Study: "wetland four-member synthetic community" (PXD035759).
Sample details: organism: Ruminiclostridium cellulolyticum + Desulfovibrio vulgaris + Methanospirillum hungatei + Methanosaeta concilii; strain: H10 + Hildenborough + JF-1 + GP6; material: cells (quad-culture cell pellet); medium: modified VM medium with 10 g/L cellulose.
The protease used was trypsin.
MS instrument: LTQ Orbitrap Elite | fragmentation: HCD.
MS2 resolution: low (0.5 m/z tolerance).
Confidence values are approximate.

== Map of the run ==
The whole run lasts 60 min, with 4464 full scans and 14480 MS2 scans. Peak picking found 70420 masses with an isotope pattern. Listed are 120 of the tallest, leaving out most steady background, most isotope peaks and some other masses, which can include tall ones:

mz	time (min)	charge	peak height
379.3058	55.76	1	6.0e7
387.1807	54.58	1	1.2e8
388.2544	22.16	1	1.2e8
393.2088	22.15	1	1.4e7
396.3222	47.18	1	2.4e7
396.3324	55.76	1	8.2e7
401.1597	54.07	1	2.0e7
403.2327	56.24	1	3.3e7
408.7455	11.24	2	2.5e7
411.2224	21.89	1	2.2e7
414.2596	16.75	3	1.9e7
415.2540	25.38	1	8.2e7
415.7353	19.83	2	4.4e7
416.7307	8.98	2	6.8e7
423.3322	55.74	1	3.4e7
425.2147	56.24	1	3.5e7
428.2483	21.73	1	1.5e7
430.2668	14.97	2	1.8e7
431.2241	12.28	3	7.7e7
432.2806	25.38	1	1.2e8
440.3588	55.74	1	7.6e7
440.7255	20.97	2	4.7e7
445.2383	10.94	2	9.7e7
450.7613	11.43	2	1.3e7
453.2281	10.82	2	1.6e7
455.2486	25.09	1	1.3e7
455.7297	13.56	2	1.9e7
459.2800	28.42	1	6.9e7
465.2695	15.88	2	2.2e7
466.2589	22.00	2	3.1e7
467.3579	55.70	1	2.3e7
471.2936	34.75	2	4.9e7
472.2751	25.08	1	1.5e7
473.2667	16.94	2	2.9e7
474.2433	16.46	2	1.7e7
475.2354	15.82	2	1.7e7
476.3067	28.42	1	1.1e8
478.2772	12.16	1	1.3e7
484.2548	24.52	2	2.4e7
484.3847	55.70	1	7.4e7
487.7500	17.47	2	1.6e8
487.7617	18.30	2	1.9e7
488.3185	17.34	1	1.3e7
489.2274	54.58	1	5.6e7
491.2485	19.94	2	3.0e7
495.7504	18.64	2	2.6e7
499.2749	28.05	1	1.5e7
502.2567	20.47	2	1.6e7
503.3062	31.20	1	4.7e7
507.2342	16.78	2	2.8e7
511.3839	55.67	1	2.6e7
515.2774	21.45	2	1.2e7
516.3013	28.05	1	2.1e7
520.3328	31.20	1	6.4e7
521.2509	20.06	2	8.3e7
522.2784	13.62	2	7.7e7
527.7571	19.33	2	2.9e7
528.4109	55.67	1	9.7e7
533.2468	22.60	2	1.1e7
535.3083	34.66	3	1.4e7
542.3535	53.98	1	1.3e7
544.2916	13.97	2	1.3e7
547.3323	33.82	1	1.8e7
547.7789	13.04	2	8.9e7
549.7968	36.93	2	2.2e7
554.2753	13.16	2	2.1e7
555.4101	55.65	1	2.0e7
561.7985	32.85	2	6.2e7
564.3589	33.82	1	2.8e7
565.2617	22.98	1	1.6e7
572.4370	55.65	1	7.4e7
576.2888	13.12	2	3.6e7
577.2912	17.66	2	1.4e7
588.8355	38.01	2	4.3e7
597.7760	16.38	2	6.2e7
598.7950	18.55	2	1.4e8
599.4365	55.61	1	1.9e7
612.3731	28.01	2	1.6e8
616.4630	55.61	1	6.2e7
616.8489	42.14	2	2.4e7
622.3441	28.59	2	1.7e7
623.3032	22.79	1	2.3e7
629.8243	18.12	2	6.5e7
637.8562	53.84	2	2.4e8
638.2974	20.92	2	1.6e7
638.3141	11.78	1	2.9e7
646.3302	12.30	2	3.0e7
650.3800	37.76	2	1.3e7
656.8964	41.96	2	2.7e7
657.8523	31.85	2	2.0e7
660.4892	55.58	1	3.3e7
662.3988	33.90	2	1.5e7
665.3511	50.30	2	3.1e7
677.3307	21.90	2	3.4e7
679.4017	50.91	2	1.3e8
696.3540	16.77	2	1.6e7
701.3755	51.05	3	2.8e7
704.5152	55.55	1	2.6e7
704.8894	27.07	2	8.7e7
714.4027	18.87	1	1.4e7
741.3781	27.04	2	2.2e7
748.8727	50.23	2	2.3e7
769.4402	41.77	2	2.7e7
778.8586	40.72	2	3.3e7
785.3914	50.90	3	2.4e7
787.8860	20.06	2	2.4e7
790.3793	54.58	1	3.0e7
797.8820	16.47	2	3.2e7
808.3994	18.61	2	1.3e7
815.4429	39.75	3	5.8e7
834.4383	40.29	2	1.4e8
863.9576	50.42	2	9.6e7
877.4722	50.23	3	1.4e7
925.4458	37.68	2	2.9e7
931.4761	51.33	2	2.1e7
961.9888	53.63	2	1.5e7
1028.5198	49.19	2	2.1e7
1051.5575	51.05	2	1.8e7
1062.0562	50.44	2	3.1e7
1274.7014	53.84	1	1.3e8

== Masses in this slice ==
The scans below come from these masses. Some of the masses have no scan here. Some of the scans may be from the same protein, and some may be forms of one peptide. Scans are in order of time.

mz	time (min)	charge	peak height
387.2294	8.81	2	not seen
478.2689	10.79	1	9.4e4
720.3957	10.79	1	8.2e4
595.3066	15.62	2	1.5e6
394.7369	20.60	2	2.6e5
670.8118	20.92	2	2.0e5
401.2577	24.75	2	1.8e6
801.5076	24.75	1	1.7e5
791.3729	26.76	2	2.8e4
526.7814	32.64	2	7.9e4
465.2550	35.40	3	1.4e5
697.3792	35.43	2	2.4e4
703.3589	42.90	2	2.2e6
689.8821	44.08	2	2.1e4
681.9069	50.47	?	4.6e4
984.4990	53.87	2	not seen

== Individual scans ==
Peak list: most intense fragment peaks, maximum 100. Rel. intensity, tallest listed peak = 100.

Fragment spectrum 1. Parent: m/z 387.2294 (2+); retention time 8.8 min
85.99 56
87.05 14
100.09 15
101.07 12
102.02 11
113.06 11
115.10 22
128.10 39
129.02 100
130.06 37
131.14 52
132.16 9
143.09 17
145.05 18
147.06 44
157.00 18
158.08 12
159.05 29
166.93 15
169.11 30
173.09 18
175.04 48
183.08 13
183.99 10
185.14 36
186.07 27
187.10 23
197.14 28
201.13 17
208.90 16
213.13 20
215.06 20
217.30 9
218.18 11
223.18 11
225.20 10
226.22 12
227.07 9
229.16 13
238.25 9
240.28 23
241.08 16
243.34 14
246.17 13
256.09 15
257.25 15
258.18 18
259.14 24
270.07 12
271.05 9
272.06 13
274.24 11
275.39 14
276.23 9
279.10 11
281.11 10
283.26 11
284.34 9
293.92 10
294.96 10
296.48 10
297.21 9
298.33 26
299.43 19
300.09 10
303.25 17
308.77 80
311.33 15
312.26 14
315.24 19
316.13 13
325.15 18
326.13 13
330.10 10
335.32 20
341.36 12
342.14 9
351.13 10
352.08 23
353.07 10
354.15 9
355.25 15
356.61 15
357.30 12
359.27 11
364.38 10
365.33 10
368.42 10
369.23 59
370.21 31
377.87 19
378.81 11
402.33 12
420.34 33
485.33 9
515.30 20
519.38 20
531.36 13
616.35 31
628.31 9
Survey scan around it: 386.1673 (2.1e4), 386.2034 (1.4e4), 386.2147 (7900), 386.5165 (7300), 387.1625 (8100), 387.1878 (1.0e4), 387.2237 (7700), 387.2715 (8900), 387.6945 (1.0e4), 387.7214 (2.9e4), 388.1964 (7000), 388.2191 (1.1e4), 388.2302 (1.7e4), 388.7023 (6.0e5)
Peak labels: no assignments
Candidate peptides: no peptide assigned

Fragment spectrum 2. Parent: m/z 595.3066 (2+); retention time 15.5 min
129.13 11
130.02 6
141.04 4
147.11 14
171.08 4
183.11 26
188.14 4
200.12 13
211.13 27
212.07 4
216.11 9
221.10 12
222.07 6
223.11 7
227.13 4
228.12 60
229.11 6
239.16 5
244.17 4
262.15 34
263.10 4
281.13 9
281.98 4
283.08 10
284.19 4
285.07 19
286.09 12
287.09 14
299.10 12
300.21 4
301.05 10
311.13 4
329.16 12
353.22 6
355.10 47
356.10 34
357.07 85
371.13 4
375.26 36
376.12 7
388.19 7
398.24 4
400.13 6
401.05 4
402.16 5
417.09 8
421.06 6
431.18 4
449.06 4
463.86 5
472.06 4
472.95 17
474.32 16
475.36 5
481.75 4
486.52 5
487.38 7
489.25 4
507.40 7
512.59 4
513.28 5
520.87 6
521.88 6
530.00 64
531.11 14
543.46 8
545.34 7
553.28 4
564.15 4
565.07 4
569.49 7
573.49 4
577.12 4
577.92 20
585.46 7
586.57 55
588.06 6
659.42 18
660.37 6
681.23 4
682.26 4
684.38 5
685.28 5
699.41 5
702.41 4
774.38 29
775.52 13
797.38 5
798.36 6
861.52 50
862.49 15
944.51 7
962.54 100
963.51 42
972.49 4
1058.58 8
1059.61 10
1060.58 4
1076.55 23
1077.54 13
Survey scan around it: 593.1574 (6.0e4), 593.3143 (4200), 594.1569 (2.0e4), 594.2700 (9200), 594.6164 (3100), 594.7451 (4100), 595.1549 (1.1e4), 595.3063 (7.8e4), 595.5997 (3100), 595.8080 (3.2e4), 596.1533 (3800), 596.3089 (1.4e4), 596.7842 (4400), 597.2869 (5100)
Peak labels: y_1 at 147.11 | y_2 at 262.15 | y_3 at 375.26 | y_4 at 474.32 | y_5 at 545.34 | y_6 at 659.42 | y_7 at 774.38 | y_8 at 861.52 | y_9 at 962.54 | y_10 at 1076.55 | b_2 at 228.12 | b_3 at 329.16 | y_1-H2O at 129.13 | y_2-H2O at 244.17 | y_9-H2O at 944.51 | y_9-H2O^2 at 472.95 | y_10-H2O at 1058.58 | y_10-NH3 at 1059.61 | b_2-NH3 at 211.13 | b_3-H2O at 311.13 | b_4-H2O at 398.24 | b_5-H2O at 513.28 | b_7-NH3 at 699.41 | b_8-H2O at 797.38 | b_8-NH3 at 798.36 | a_2 at 200.12 | prec-H2O^2 at 586.57 | y_3 M+1 at 376.12 | y_4 M+1 at 475.36 | y_6 M+1 at 660.37 | y_7 M+1 at 775.52 | y_8 M+1 at 862.49 | y_9 M+1 at 963.51 | y_10-NH3 M+1 at 1060.58 | y_10 M+1 at 1077.54
Candidate peptides:
#1 LNTSDNAVIDK: high
Protein: ABC transporter related (Ccel_1191, B8I0H3)

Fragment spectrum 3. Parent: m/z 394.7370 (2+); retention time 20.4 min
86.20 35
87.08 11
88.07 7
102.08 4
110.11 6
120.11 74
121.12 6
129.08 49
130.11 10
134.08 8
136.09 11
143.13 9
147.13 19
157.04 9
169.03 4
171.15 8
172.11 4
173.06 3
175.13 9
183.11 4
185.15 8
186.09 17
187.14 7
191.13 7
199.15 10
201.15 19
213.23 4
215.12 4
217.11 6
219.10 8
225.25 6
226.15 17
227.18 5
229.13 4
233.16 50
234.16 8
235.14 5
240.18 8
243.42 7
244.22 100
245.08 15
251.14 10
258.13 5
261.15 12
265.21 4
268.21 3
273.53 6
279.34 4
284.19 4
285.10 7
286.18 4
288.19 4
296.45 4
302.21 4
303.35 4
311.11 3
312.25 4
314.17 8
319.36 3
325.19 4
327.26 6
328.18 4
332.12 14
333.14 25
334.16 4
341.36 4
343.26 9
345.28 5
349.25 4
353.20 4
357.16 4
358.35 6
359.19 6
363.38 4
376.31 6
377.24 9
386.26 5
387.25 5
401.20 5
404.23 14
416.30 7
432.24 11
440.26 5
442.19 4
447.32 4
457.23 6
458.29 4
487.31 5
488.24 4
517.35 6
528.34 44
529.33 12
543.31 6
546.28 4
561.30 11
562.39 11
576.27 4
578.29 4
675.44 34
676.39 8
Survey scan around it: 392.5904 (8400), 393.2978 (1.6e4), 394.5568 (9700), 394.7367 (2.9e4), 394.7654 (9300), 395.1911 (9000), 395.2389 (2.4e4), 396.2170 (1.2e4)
Peak labels: y_1 at 147.13 | y_2 at 244.22 | y_3 at 343.26 | y_5 at 528.34 | y_6 at 675.44 | b_2 at 261.15 | b_3 at 332.12 | y_1-H2O at 129.08 | y_2-H2O at 226.15 | y_4-NH3 at 440.26 | b_3-H2O at 314.17 | a_2 at 233.16 | F immonium at 120.11 | y_5 M+1 at 529.33 | y_6 M+1 at 676.39
Candidate peptides:
#1 LFANVPK: high
Protein: ABC transporter related (Ccel_1191, B8I0H3)

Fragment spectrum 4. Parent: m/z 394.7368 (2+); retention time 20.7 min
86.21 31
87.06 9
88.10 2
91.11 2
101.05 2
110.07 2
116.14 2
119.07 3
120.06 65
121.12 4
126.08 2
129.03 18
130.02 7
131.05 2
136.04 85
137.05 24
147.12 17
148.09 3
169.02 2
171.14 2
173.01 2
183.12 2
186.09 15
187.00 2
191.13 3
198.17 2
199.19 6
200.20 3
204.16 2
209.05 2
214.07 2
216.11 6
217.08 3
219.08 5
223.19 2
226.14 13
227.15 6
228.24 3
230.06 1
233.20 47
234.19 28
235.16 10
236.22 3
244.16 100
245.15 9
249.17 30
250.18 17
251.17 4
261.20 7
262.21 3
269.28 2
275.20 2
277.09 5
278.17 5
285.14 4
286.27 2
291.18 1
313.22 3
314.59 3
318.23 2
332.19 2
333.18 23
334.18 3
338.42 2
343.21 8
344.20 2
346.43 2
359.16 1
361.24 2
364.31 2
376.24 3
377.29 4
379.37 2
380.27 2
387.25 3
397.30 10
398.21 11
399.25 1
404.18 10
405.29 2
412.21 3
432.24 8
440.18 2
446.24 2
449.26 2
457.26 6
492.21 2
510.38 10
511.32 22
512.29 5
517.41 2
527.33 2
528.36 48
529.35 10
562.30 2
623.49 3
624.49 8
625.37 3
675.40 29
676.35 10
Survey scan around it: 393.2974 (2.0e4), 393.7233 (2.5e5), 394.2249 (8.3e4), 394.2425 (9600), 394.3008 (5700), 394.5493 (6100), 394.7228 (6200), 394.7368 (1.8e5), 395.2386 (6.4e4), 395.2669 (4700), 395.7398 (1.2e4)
Same precursor as scan 3 and at about the same time. Shared peaks include that scan's b_2, y_1, y_2, y_3, y_5 and y_6.
Peak labels: y_1 at 147.12 | y_2 at 244.16 | y_3 at 343.21 | y_4 at 457.26 | y_5 at 528.36 | y_6 at 675.40 | b_2 at 261.20 | y_1-H2O at 129.03 | y_2-H2O at 226.14 | y_5-NH3 at 511.32 | b_6-H2O at 624.49 | a_2 at 233.20 | F immonium at 120.06 | y_5-NH3 M+1 at 512.29 | y_5 M+1 at 529.35 | y_6 M+1 at 676.35
Candidate peptides:
#1 LFANVPK: high
Protein: ABC transporter related (Ccel_1191, B8I0H3)

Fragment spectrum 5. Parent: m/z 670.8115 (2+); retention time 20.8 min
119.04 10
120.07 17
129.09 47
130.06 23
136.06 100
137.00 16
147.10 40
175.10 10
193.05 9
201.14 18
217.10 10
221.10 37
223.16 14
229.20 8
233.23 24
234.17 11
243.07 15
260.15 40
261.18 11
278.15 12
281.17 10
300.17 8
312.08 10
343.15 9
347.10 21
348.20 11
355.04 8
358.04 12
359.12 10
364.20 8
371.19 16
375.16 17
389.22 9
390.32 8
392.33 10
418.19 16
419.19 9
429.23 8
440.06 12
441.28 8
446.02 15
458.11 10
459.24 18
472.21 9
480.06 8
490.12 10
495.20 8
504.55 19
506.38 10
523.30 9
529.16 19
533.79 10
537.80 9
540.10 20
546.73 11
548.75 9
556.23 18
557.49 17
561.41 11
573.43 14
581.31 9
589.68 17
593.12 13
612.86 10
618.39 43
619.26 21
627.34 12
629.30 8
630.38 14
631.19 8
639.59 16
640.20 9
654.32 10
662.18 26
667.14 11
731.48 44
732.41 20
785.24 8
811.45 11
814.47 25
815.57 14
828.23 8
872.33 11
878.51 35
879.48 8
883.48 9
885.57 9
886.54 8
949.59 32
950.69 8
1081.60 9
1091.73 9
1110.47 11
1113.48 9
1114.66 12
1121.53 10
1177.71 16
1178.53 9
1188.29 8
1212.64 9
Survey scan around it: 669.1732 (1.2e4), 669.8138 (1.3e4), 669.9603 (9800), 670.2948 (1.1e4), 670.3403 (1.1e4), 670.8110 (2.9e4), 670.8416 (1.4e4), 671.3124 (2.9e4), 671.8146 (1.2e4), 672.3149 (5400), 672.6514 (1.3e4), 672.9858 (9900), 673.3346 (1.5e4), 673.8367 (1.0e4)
Peak labels: y_1 at 147.10 | y_3 at 389.22 | y_5 at 618.39 | y_6 at 731.48 | y_7 at 878.51 | y_8 at 949.59 | y_11 at 1177.71 | b_2 at 221.10 | b_3 at 278.15 | b_4 at 392.33 | b_10 at 1081.60 | y_1-H2O at 129.09 | b_4-NH3 at 375.16 | a_2 at 193.05 | a_4 at 364.20 | y_2 or b_3-H2O at 260.15 | prec-H2O^2 at 662.18 | y_5 M+1 at 619.26 | y_6 M+1 at 732.41 | y_7 M+1 at 879.48 | y_8 M+1 at 950.69 | y_11 M+1 at 1178.53
Candidate peptides:
#1 YGGNAM(ox)INDELK: high
Protein: Acetylglutamate kinase (argB, B8I8A5)

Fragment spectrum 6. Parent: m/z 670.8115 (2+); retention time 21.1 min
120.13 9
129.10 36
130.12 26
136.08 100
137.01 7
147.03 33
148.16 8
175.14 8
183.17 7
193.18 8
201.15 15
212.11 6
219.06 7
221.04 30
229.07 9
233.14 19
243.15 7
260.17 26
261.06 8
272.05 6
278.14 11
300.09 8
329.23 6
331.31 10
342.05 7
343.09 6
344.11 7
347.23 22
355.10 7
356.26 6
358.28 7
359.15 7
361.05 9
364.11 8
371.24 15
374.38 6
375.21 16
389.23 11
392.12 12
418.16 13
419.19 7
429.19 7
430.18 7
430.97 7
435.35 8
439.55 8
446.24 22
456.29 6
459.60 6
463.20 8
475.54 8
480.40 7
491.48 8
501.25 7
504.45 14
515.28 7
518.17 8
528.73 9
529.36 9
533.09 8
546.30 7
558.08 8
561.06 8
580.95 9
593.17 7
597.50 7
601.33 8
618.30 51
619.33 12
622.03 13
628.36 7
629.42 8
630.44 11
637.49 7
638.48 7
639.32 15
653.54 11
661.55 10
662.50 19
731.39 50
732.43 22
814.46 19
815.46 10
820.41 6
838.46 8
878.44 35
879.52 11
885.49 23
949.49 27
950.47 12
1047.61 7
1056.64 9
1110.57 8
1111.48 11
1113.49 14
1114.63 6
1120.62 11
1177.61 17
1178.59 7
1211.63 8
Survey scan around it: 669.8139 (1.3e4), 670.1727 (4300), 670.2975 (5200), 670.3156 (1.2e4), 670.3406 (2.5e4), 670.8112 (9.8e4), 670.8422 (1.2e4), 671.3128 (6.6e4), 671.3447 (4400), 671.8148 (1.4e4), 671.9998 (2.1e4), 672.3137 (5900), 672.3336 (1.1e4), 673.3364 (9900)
Same precursor as scan 5 and at about the same time. Shared peaks include scan 5's b_4, y_1, y_3, y_5, y_6, y_7, y_8 and y_11.
Peak labels: y_1 at 147.03 | y_2 at 260.17 | y_3 at 389.23 | y_5 at 618.30 | y_6 at 731.39 | y_7 at 878.44 | y_8 at 949.49 | y_10 at 1120.62 | y_10^2 at 561.06 | y_11 at 1177.61 | b_2 at 221.04 | b_3 at 278.14 | b_4 at 392.12 | b_5 at 463.20 | y_1-H2O at 129.10 | y_2-NH3 at 243.15 | y_3-H2O at 371.24 | y_5-NH3 at 601.33 | b_4-NH3 at 375.21 | b_5-NH3 at 446.24 | b_6-NH3 at 593.17 | b_8-NH3 at 820.41 | a_2 at 193.18 | a_4 at 364.11 | y_5 M+1 at 619.33 | y_6 M+1 at 732.43 | y_7 M+1 at 879.52 | y_8 M+1 at 950.47 | y_11 M+1 at 1178.59
Candidate peptides:
#1 YGGNAM(ox)INDELK: high
Protein: Acetylglutamate kinase (argB, B8I8A5)

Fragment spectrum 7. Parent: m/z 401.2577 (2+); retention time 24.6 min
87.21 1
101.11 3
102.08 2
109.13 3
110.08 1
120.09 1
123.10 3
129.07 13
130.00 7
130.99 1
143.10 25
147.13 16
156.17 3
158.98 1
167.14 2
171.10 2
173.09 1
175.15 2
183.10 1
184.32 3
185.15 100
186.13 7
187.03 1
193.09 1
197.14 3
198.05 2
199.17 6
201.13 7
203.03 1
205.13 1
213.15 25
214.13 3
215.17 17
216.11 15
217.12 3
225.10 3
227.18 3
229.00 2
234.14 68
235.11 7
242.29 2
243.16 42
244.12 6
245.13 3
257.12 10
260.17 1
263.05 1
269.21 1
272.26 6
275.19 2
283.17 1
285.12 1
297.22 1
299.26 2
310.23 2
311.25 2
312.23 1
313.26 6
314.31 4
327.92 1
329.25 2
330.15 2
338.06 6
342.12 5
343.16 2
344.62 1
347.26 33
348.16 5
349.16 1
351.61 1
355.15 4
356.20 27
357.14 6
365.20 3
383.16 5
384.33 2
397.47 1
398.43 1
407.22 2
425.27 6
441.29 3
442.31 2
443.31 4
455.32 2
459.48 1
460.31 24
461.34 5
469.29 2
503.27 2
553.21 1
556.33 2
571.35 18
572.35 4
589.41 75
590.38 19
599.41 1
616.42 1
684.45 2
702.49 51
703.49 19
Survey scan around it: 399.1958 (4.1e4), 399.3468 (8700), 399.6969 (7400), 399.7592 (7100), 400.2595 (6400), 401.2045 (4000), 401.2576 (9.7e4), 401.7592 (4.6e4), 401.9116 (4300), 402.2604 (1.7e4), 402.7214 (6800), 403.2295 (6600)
Peak labels: y_1 at 147.13 | y_2 at 234.14 | y_3 at 347.26 | y_4 at 460.31 | y_5 at 589.41 | y_6 at 702.49 | b_2 at 213.15 | b_3 at 342.12 | y_1-H2O at 129.07 | y_4-NH3 at 443.31 | y_5-H2O at 571.35 | a_2 at 185.15 | y_4 M+1 at 461.34 | y_5 M+1 at 590.38 | y_6 M+1 at 703.49
Candidate peptides:
#1 VLELISK: high
Protein: Acetylglutamate kinase (argB, B8I8A5)

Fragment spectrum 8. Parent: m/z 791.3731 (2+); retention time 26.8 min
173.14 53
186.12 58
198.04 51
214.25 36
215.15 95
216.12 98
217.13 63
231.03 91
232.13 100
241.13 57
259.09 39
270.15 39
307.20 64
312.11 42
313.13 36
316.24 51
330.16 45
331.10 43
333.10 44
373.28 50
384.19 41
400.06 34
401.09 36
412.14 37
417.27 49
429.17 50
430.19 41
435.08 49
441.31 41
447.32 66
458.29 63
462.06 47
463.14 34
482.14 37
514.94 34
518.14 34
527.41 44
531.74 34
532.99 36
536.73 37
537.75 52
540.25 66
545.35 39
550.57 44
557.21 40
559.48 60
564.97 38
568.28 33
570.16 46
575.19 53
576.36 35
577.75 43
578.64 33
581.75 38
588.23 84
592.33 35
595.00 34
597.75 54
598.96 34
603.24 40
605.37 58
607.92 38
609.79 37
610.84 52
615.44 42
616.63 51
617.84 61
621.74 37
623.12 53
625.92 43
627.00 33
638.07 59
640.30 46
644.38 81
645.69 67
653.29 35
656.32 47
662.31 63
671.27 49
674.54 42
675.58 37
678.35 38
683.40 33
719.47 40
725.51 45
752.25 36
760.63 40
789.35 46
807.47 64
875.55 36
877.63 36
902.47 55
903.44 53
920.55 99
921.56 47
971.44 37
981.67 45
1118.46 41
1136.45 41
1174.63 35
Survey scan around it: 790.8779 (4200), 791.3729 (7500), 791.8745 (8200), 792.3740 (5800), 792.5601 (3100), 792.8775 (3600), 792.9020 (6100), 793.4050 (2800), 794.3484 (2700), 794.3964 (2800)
Peak labels: y_2 at 232.13 | y_5 at 447.32 | y_7 at 662.31 | b_2 at 259.09 | b_3 at 316.24 | b_7 at 807.47 | b_8 at 920.55 | y_2-H2O at 214.25 | b_2-H2O at 241.13 | b_8 M+1 at 921.56
Candidate peptides:
#1 EEGFKTDISQGGTNV: high
Protein: ABC transporter related (Ccel_1191, B8I0H3)

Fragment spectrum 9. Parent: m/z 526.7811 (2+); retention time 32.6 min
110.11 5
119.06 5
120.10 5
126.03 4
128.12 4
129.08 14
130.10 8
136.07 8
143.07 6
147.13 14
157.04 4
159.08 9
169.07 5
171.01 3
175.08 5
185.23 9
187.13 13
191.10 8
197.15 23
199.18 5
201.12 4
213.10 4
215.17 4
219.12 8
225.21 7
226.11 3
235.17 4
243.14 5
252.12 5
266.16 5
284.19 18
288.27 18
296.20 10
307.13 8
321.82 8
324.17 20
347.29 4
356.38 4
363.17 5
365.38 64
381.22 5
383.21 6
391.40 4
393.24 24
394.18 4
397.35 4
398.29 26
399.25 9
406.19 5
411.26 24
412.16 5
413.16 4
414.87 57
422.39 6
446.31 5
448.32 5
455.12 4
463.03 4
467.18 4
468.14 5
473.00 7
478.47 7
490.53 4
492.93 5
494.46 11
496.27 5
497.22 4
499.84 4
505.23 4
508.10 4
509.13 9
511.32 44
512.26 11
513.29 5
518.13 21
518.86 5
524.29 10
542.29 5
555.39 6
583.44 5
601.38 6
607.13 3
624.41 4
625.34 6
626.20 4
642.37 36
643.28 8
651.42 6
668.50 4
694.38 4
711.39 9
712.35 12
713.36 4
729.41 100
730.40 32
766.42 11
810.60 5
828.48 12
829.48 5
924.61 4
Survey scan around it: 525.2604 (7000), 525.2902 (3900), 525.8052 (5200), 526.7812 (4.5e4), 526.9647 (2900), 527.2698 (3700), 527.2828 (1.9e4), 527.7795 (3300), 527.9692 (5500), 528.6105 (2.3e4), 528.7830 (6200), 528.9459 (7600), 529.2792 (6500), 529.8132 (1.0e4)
Peak labels: y_1 at 147.13 | y_2 at 284.19 | y_3 at 398.29 | y_4 at 511.32 | y_5 at 642.37 | y_6 at 729.41 | y_6^2 at 365.38 | y_7 at 828.48 | y_7^2 at 414.87 | b_2 at 225.21 | b_3 at 324.17 | b_4 at 411.26 | b_5 at 542.29 | y_1-H2O at 129.08 | y_2-H2O at 266.16 | y_3-NH3 at 381.22 | y_5-NH3 at 625.34 | y_6-H2O at 711.39 | y_6-NH3 at 712.35 | b_3-NH3 at 307.13 | b_4-H2O at 393.24 | b_5-H2O at 524.29 | a_2 at 197.15 | a_3 at 296.20 | prec-H2O^2 at 518.13 | H immonium at 110.11 | y_3 M+1 at 399.25 | b_4 M+1 at 412.16 | y_4 M+1 at 512.26 | y_5 M+1 at 643.28 | y_6-NH3 M+1 at 713.36 | y_6 M+1 at 730.40 | y_7 M+1 at 829.48
Candidate peptides:
#1 (pyro)-QIVSMLNHK: high
Protein: Acetylglutamate kinase (argB, B8I8A5)

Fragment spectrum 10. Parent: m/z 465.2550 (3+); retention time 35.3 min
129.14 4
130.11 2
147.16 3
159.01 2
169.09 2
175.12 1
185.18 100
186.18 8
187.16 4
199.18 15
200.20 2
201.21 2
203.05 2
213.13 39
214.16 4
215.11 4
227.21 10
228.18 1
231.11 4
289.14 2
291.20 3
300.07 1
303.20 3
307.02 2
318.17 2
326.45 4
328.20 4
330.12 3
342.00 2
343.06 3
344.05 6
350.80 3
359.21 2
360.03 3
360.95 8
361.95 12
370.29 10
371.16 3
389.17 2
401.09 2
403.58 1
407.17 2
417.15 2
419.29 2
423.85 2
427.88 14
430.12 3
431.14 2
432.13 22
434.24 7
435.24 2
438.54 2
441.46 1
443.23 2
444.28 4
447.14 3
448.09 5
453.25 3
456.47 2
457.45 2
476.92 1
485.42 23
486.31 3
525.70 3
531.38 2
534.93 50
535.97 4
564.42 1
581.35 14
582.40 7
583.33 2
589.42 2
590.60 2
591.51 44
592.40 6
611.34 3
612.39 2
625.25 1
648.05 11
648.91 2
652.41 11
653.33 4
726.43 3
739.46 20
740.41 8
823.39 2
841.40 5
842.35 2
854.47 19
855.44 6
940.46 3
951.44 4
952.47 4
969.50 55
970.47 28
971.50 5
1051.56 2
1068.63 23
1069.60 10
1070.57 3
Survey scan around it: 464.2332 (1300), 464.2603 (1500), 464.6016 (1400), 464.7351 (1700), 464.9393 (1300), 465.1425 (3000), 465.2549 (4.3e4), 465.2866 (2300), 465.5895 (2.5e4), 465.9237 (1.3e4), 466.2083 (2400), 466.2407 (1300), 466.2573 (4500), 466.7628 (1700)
Peak labels: y_1 at 147.16 | y_2 at 303.20 | y_3 at 434.24 | y_4 at 581.35 | y_4^2 at 291.20 | y_5 at 652.41 | y_6 at 739.46 | y_6^2 at 370.29 | y_7 at 854.47 | y_7^2 at 427.88 | y_8 at 969.50 | y_8^2 at 485.42 | y_9 at 1068.63 | y_9^2 at 534.93 | y_10^2 at 591.51 | y_11^2 at 648.05 | b_2 at 213.13 | b_6^2 at 328.20 | y_1-H2O at 129.14 | y_8-H2O at 951.44 | y_8-NH3 at 952.47 | a_2 at 185.18 | y_3 M+1 at 435.24 | y_4 M+1 at 582.40 | y_5 M+1 at 653.33 | y_6 M+1 at 740.41 | y_7 M+1 at 855.44 | y_8 M+1 at 970.47 | y_9 M+1 at 1069.60
Candidate peptides:
#1 VLIVDDSAFMRK: high
Protein: Protein-glutamate methylesterase/protein-glutamine glutaminase (cheB, B8I3N1)

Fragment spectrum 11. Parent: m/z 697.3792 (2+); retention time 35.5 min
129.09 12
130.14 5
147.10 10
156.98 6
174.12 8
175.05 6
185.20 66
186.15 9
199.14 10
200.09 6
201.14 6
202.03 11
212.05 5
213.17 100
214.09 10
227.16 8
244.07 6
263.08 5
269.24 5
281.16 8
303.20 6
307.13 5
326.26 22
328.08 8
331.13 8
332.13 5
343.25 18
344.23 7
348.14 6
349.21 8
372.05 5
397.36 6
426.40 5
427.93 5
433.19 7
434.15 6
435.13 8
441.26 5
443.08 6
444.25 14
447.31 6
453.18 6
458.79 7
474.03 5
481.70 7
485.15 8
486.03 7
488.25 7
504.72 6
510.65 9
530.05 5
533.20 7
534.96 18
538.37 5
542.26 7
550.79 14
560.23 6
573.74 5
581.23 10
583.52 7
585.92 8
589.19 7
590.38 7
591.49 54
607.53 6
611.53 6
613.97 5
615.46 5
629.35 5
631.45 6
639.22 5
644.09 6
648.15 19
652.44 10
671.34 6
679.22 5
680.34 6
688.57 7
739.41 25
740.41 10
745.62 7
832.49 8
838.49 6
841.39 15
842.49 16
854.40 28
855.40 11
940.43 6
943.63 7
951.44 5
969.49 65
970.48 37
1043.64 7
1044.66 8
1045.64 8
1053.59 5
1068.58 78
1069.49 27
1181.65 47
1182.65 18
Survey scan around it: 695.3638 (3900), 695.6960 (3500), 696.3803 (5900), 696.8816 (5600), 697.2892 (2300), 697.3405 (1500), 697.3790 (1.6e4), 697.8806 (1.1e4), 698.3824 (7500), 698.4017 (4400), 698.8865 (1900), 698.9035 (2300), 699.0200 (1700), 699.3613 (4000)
Same neutral mass as scan 10, at another charge and at about the same time. Recurring here: scan 10's y_6, y_7, y_8, y_8^2, y_9, y_9^2, y_10^2 and y_11^2.
Peak labels: y_1 at 147.10 | y_2 at 303.20 | y_4 at 581.23 | y_5 at 652.44 | y_6 at 739.41 | y_7 at 854.40 | y_8 at 969.49 | y_8^2 at 485.15 | y_9 at 1068.58 | y_9^2 at 534.96 | y_10 at 1181.65 | y_10^2 at 591.49 | y_11^2 at 648.15 | b_2 at 213.17 | b_3 at 326.26 | y_1-H2O at 129.09 | y_8-H2O at 951.44 | a_2 at 185.20 | a_4 at 397.36 | y_6 M+1 at 740.41 | y_7 M+1 at 855.40 | y_8 M+1 at 970.48 | y_9 M+1 at 1069.49 | y_10 M+1 at 1182.65
Candidate peptides:
#1 VLIVDDSAFMRK: high
Protein: Protein-glutamate methylesterase/protein-glutamine glutaminase (cheB, B8I3N1)

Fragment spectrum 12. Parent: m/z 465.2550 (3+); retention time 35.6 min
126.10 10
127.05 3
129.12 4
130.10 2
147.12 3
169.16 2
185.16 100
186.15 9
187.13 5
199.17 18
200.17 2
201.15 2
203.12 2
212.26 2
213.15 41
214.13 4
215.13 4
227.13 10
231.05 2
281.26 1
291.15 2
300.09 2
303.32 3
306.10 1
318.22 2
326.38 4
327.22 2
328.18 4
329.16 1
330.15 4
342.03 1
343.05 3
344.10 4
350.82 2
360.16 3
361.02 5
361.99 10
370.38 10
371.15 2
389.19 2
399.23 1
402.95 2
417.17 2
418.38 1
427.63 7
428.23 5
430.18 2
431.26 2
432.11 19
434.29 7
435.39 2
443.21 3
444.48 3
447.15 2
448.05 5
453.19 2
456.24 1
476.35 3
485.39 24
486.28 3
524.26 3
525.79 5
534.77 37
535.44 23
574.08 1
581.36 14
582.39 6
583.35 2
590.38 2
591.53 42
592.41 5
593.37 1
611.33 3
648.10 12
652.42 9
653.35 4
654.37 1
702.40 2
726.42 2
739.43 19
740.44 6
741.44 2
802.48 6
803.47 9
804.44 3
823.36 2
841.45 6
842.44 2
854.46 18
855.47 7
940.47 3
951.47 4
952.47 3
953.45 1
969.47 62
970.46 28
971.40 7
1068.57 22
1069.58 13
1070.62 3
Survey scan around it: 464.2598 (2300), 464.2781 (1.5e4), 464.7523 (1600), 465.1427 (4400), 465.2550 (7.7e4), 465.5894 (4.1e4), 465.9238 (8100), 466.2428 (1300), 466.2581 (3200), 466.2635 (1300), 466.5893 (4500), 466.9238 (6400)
Same precursor as scan 10 and at about the same time. Shared peaks include that scan's y_6^2, y_7, y_8, y_8^2, y_9, y_9^2, y_10^2 and y_11^2.
Peak labels: y_1 at 147.12 | y_2 at 303.32 | y_3 at 434.29 | y_4 at 581.36 | y_5 at 652.42 | y_6 at 739.43 | y_6^2 at 370.38 | y_7 at 854.46 | y_8 at 969.47 | y_8^2 at 485.39 | y_9 at 1068.57 | y_9^2 at 534.77 | y_10^2 at 591.53 | y_11^2 at 648.10 | b_2 at 213.15 | b_3 at 326.38 | b_6^2 at 328.18 | y_1-H2O at 129.12 | y_8-H2O at 951.47 | a_2 at 185.16 | y_3 M+1 at 435.39 | y_4 M+1 at 582.39 | y_5 M+1 at 653.35 | y_6 M+1 at 740.44 | y_7 M+1 at 855.47 | y_8 M+1 at 970.46 | y_9 M+1 at 1069.58
Candidate peptides:
#1 VLIVDDSAFMRK: high
Protein: Protein-glutamate methylesterase/protein-glutamine glutaminase (cheB, B8I3N1)

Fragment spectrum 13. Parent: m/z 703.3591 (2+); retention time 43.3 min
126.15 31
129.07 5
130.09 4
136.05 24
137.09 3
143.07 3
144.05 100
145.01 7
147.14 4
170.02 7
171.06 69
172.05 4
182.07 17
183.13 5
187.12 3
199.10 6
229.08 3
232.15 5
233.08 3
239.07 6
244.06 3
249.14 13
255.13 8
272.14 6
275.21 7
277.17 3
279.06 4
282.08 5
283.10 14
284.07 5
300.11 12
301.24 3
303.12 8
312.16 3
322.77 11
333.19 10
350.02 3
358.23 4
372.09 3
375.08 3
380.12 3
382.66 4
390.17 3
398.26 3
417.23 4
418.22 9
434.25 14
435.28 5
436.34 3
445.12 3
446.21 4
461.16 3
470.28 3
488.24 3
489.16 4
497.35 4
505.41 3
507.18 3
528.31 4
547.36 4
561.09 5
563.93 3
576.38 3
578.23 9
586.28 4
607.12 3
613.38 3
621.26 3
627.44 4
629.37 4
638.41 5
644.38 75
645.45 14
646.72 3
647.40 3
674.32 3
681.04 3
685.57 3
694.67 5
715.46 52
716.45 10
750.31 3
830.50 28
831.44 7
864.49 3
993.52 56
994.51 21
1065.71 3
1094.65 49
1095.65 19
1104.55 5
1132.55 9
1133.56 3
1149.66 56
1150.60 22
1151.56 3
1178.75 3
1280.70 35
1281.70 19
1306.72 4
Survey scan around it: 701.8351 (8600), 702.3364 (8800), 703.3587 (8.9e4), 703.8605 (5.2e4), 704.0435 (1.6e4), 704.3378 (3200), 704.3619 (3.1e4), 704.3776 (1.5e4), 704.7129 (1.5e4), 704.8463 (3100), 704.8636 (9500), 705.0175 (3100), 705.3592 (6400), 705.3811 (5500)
Peak labels: no assignments
Candidate peptides: no reliable match

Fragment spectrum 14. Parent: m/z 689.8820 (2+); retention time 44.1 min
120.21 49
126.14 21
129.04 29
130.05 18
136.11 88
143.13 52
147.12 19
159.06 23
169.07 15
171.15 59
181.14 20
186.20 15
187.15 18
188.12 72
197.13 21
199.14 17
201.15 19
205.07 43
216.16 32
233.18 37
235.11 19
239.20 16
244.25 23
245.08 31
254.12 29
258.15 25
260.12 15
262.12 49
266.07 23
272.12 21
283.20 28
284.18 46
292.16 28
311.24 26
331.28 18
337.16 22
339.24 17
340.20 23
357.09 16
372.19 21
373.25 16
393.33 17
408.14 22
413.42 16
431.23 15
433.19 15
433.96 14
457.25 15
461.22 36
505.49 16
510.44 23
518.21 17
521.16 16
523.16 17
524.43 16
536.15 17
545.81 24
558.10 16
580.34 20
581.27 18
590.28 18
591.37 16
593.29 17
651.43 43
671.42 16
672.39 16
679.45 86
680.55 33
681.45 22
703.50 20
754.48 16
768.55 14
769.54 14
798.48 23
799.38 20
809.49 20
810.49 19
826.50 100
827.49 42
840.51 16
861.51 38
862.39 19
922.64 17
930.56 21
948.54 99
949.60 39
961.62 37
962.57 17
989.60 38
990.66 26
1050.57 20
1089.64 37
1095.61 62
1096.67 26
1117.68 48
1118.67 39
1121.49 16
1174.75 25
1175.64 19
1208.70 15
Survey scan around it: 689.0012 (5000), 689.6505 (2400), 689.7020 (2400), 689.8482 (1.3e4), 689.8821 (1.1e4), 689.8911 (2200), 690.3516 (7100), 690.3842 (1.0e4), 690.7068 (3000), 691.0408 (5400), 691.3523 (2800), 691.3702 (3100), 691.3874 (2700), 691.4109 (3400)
Peak labels: y_1 at 147.12 | y_2 at 260.12 | y_4 at 461.22 | y_5 at 590.28 | y_6 at 703.50 | y_8 at 861.51 | y_9 at 948.54 | y_10 at 1095.61 | y_11 at 1208.70 | b_2 at 171.15 | b_3 at 284.18 | b_5 at 518.21 | y_9-H2O at 930.56 | a_2 at 143.13 | b_4 or y_8^2 at 431.23 | F immonium at 120.21 | y_8 M+1 at 862.39 | y_9 M+1 at 949.60 | y_10 M+1 at 1096.67
Candidate peptides:
#1 GILFSGTIESNLK: high
Protein: ABC transporter related (Ccel_1191, B8I0H3)

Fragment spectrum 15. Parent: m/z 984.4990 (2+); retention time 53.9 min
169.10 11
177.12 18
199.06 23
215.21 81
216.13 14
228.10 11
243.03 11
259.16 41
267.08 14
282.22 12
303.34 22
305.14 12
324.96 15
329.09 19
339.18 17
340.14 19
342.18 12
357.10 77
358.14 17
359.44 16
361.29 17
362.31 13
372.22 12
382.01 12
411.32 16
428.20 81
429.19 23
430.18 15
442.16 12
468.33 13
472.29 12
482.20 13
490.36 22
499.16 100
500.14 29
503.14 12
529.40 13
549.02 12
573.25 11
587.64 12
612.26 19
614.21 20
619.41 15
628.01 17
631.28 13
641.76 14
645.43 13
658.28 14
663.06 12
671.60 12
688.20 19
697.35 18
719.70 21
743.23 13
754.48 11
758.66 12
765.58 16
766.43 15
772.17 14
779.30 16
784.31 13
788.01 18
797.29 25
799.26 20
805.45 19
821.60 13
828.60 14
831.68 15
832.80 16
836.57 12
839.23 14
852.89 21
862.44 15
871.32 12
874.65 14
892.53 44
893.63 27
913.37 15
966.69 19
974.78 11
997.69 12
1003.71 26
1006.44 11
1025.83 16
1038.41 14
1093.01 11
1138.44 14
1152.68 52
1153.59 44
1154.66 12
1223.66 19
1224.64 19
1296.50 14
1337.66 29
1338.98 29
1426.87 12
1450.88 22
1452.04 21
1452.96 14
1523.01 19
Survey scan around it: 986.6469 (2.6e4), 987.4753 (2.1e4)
Peak labels: no assignments
Candidate peptides: not identified

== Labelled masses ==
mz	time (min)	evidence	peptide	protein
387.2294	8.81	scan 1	not assigned	-
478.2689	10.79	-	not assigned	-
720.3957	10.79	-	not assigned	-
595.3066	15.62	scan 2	LNTSDNAVIDK	ABC transporter related (B8I0H3)
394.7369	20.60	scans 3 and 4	LFANVPK	ABC transporter related (B8I0H3)
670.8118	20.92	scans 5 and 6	YGGNAM(ox)INDELK	argB
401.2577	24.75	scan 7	VLELISK	argB
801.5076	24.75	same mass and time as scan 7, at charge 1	VLELISK	argB
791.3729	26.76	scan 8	EEGFKTDISQGGTNV	ABC transporter related (B8I0H3)
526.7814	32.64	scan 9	(pyro)-QIVSMLNHK	argB
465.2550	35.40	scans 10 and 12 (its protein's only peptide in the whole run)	VLIVDDSAFMRK	cheB (rests on one peptide)
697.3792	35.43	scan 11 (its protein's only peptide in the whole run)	VLIVDDSAFMRK	cheB (rests on one peptide)
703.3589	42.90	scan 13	not assigned	-
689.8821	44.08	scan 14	GILFSGTIESNLK	ABC transporter related (B8I0H3)
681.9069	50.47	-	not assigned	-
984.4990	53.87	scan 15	not assigned	-

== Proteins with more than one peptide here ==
- Scans 2, 3, 4, 8 and 14: 4 peptides of ABC transporter related (Ccel_1191, B8I0H3). These scans cover residues 112-122, 163-169, 596-608 and 636-650 of its 755 residues.
- Scans 5, 6, 7 and 9: 3 peptides of Acetylglutamate kinase (argB, B8I8A5). These scans cover residues 32-43, 109-117 and 161-167 of its 303 residues.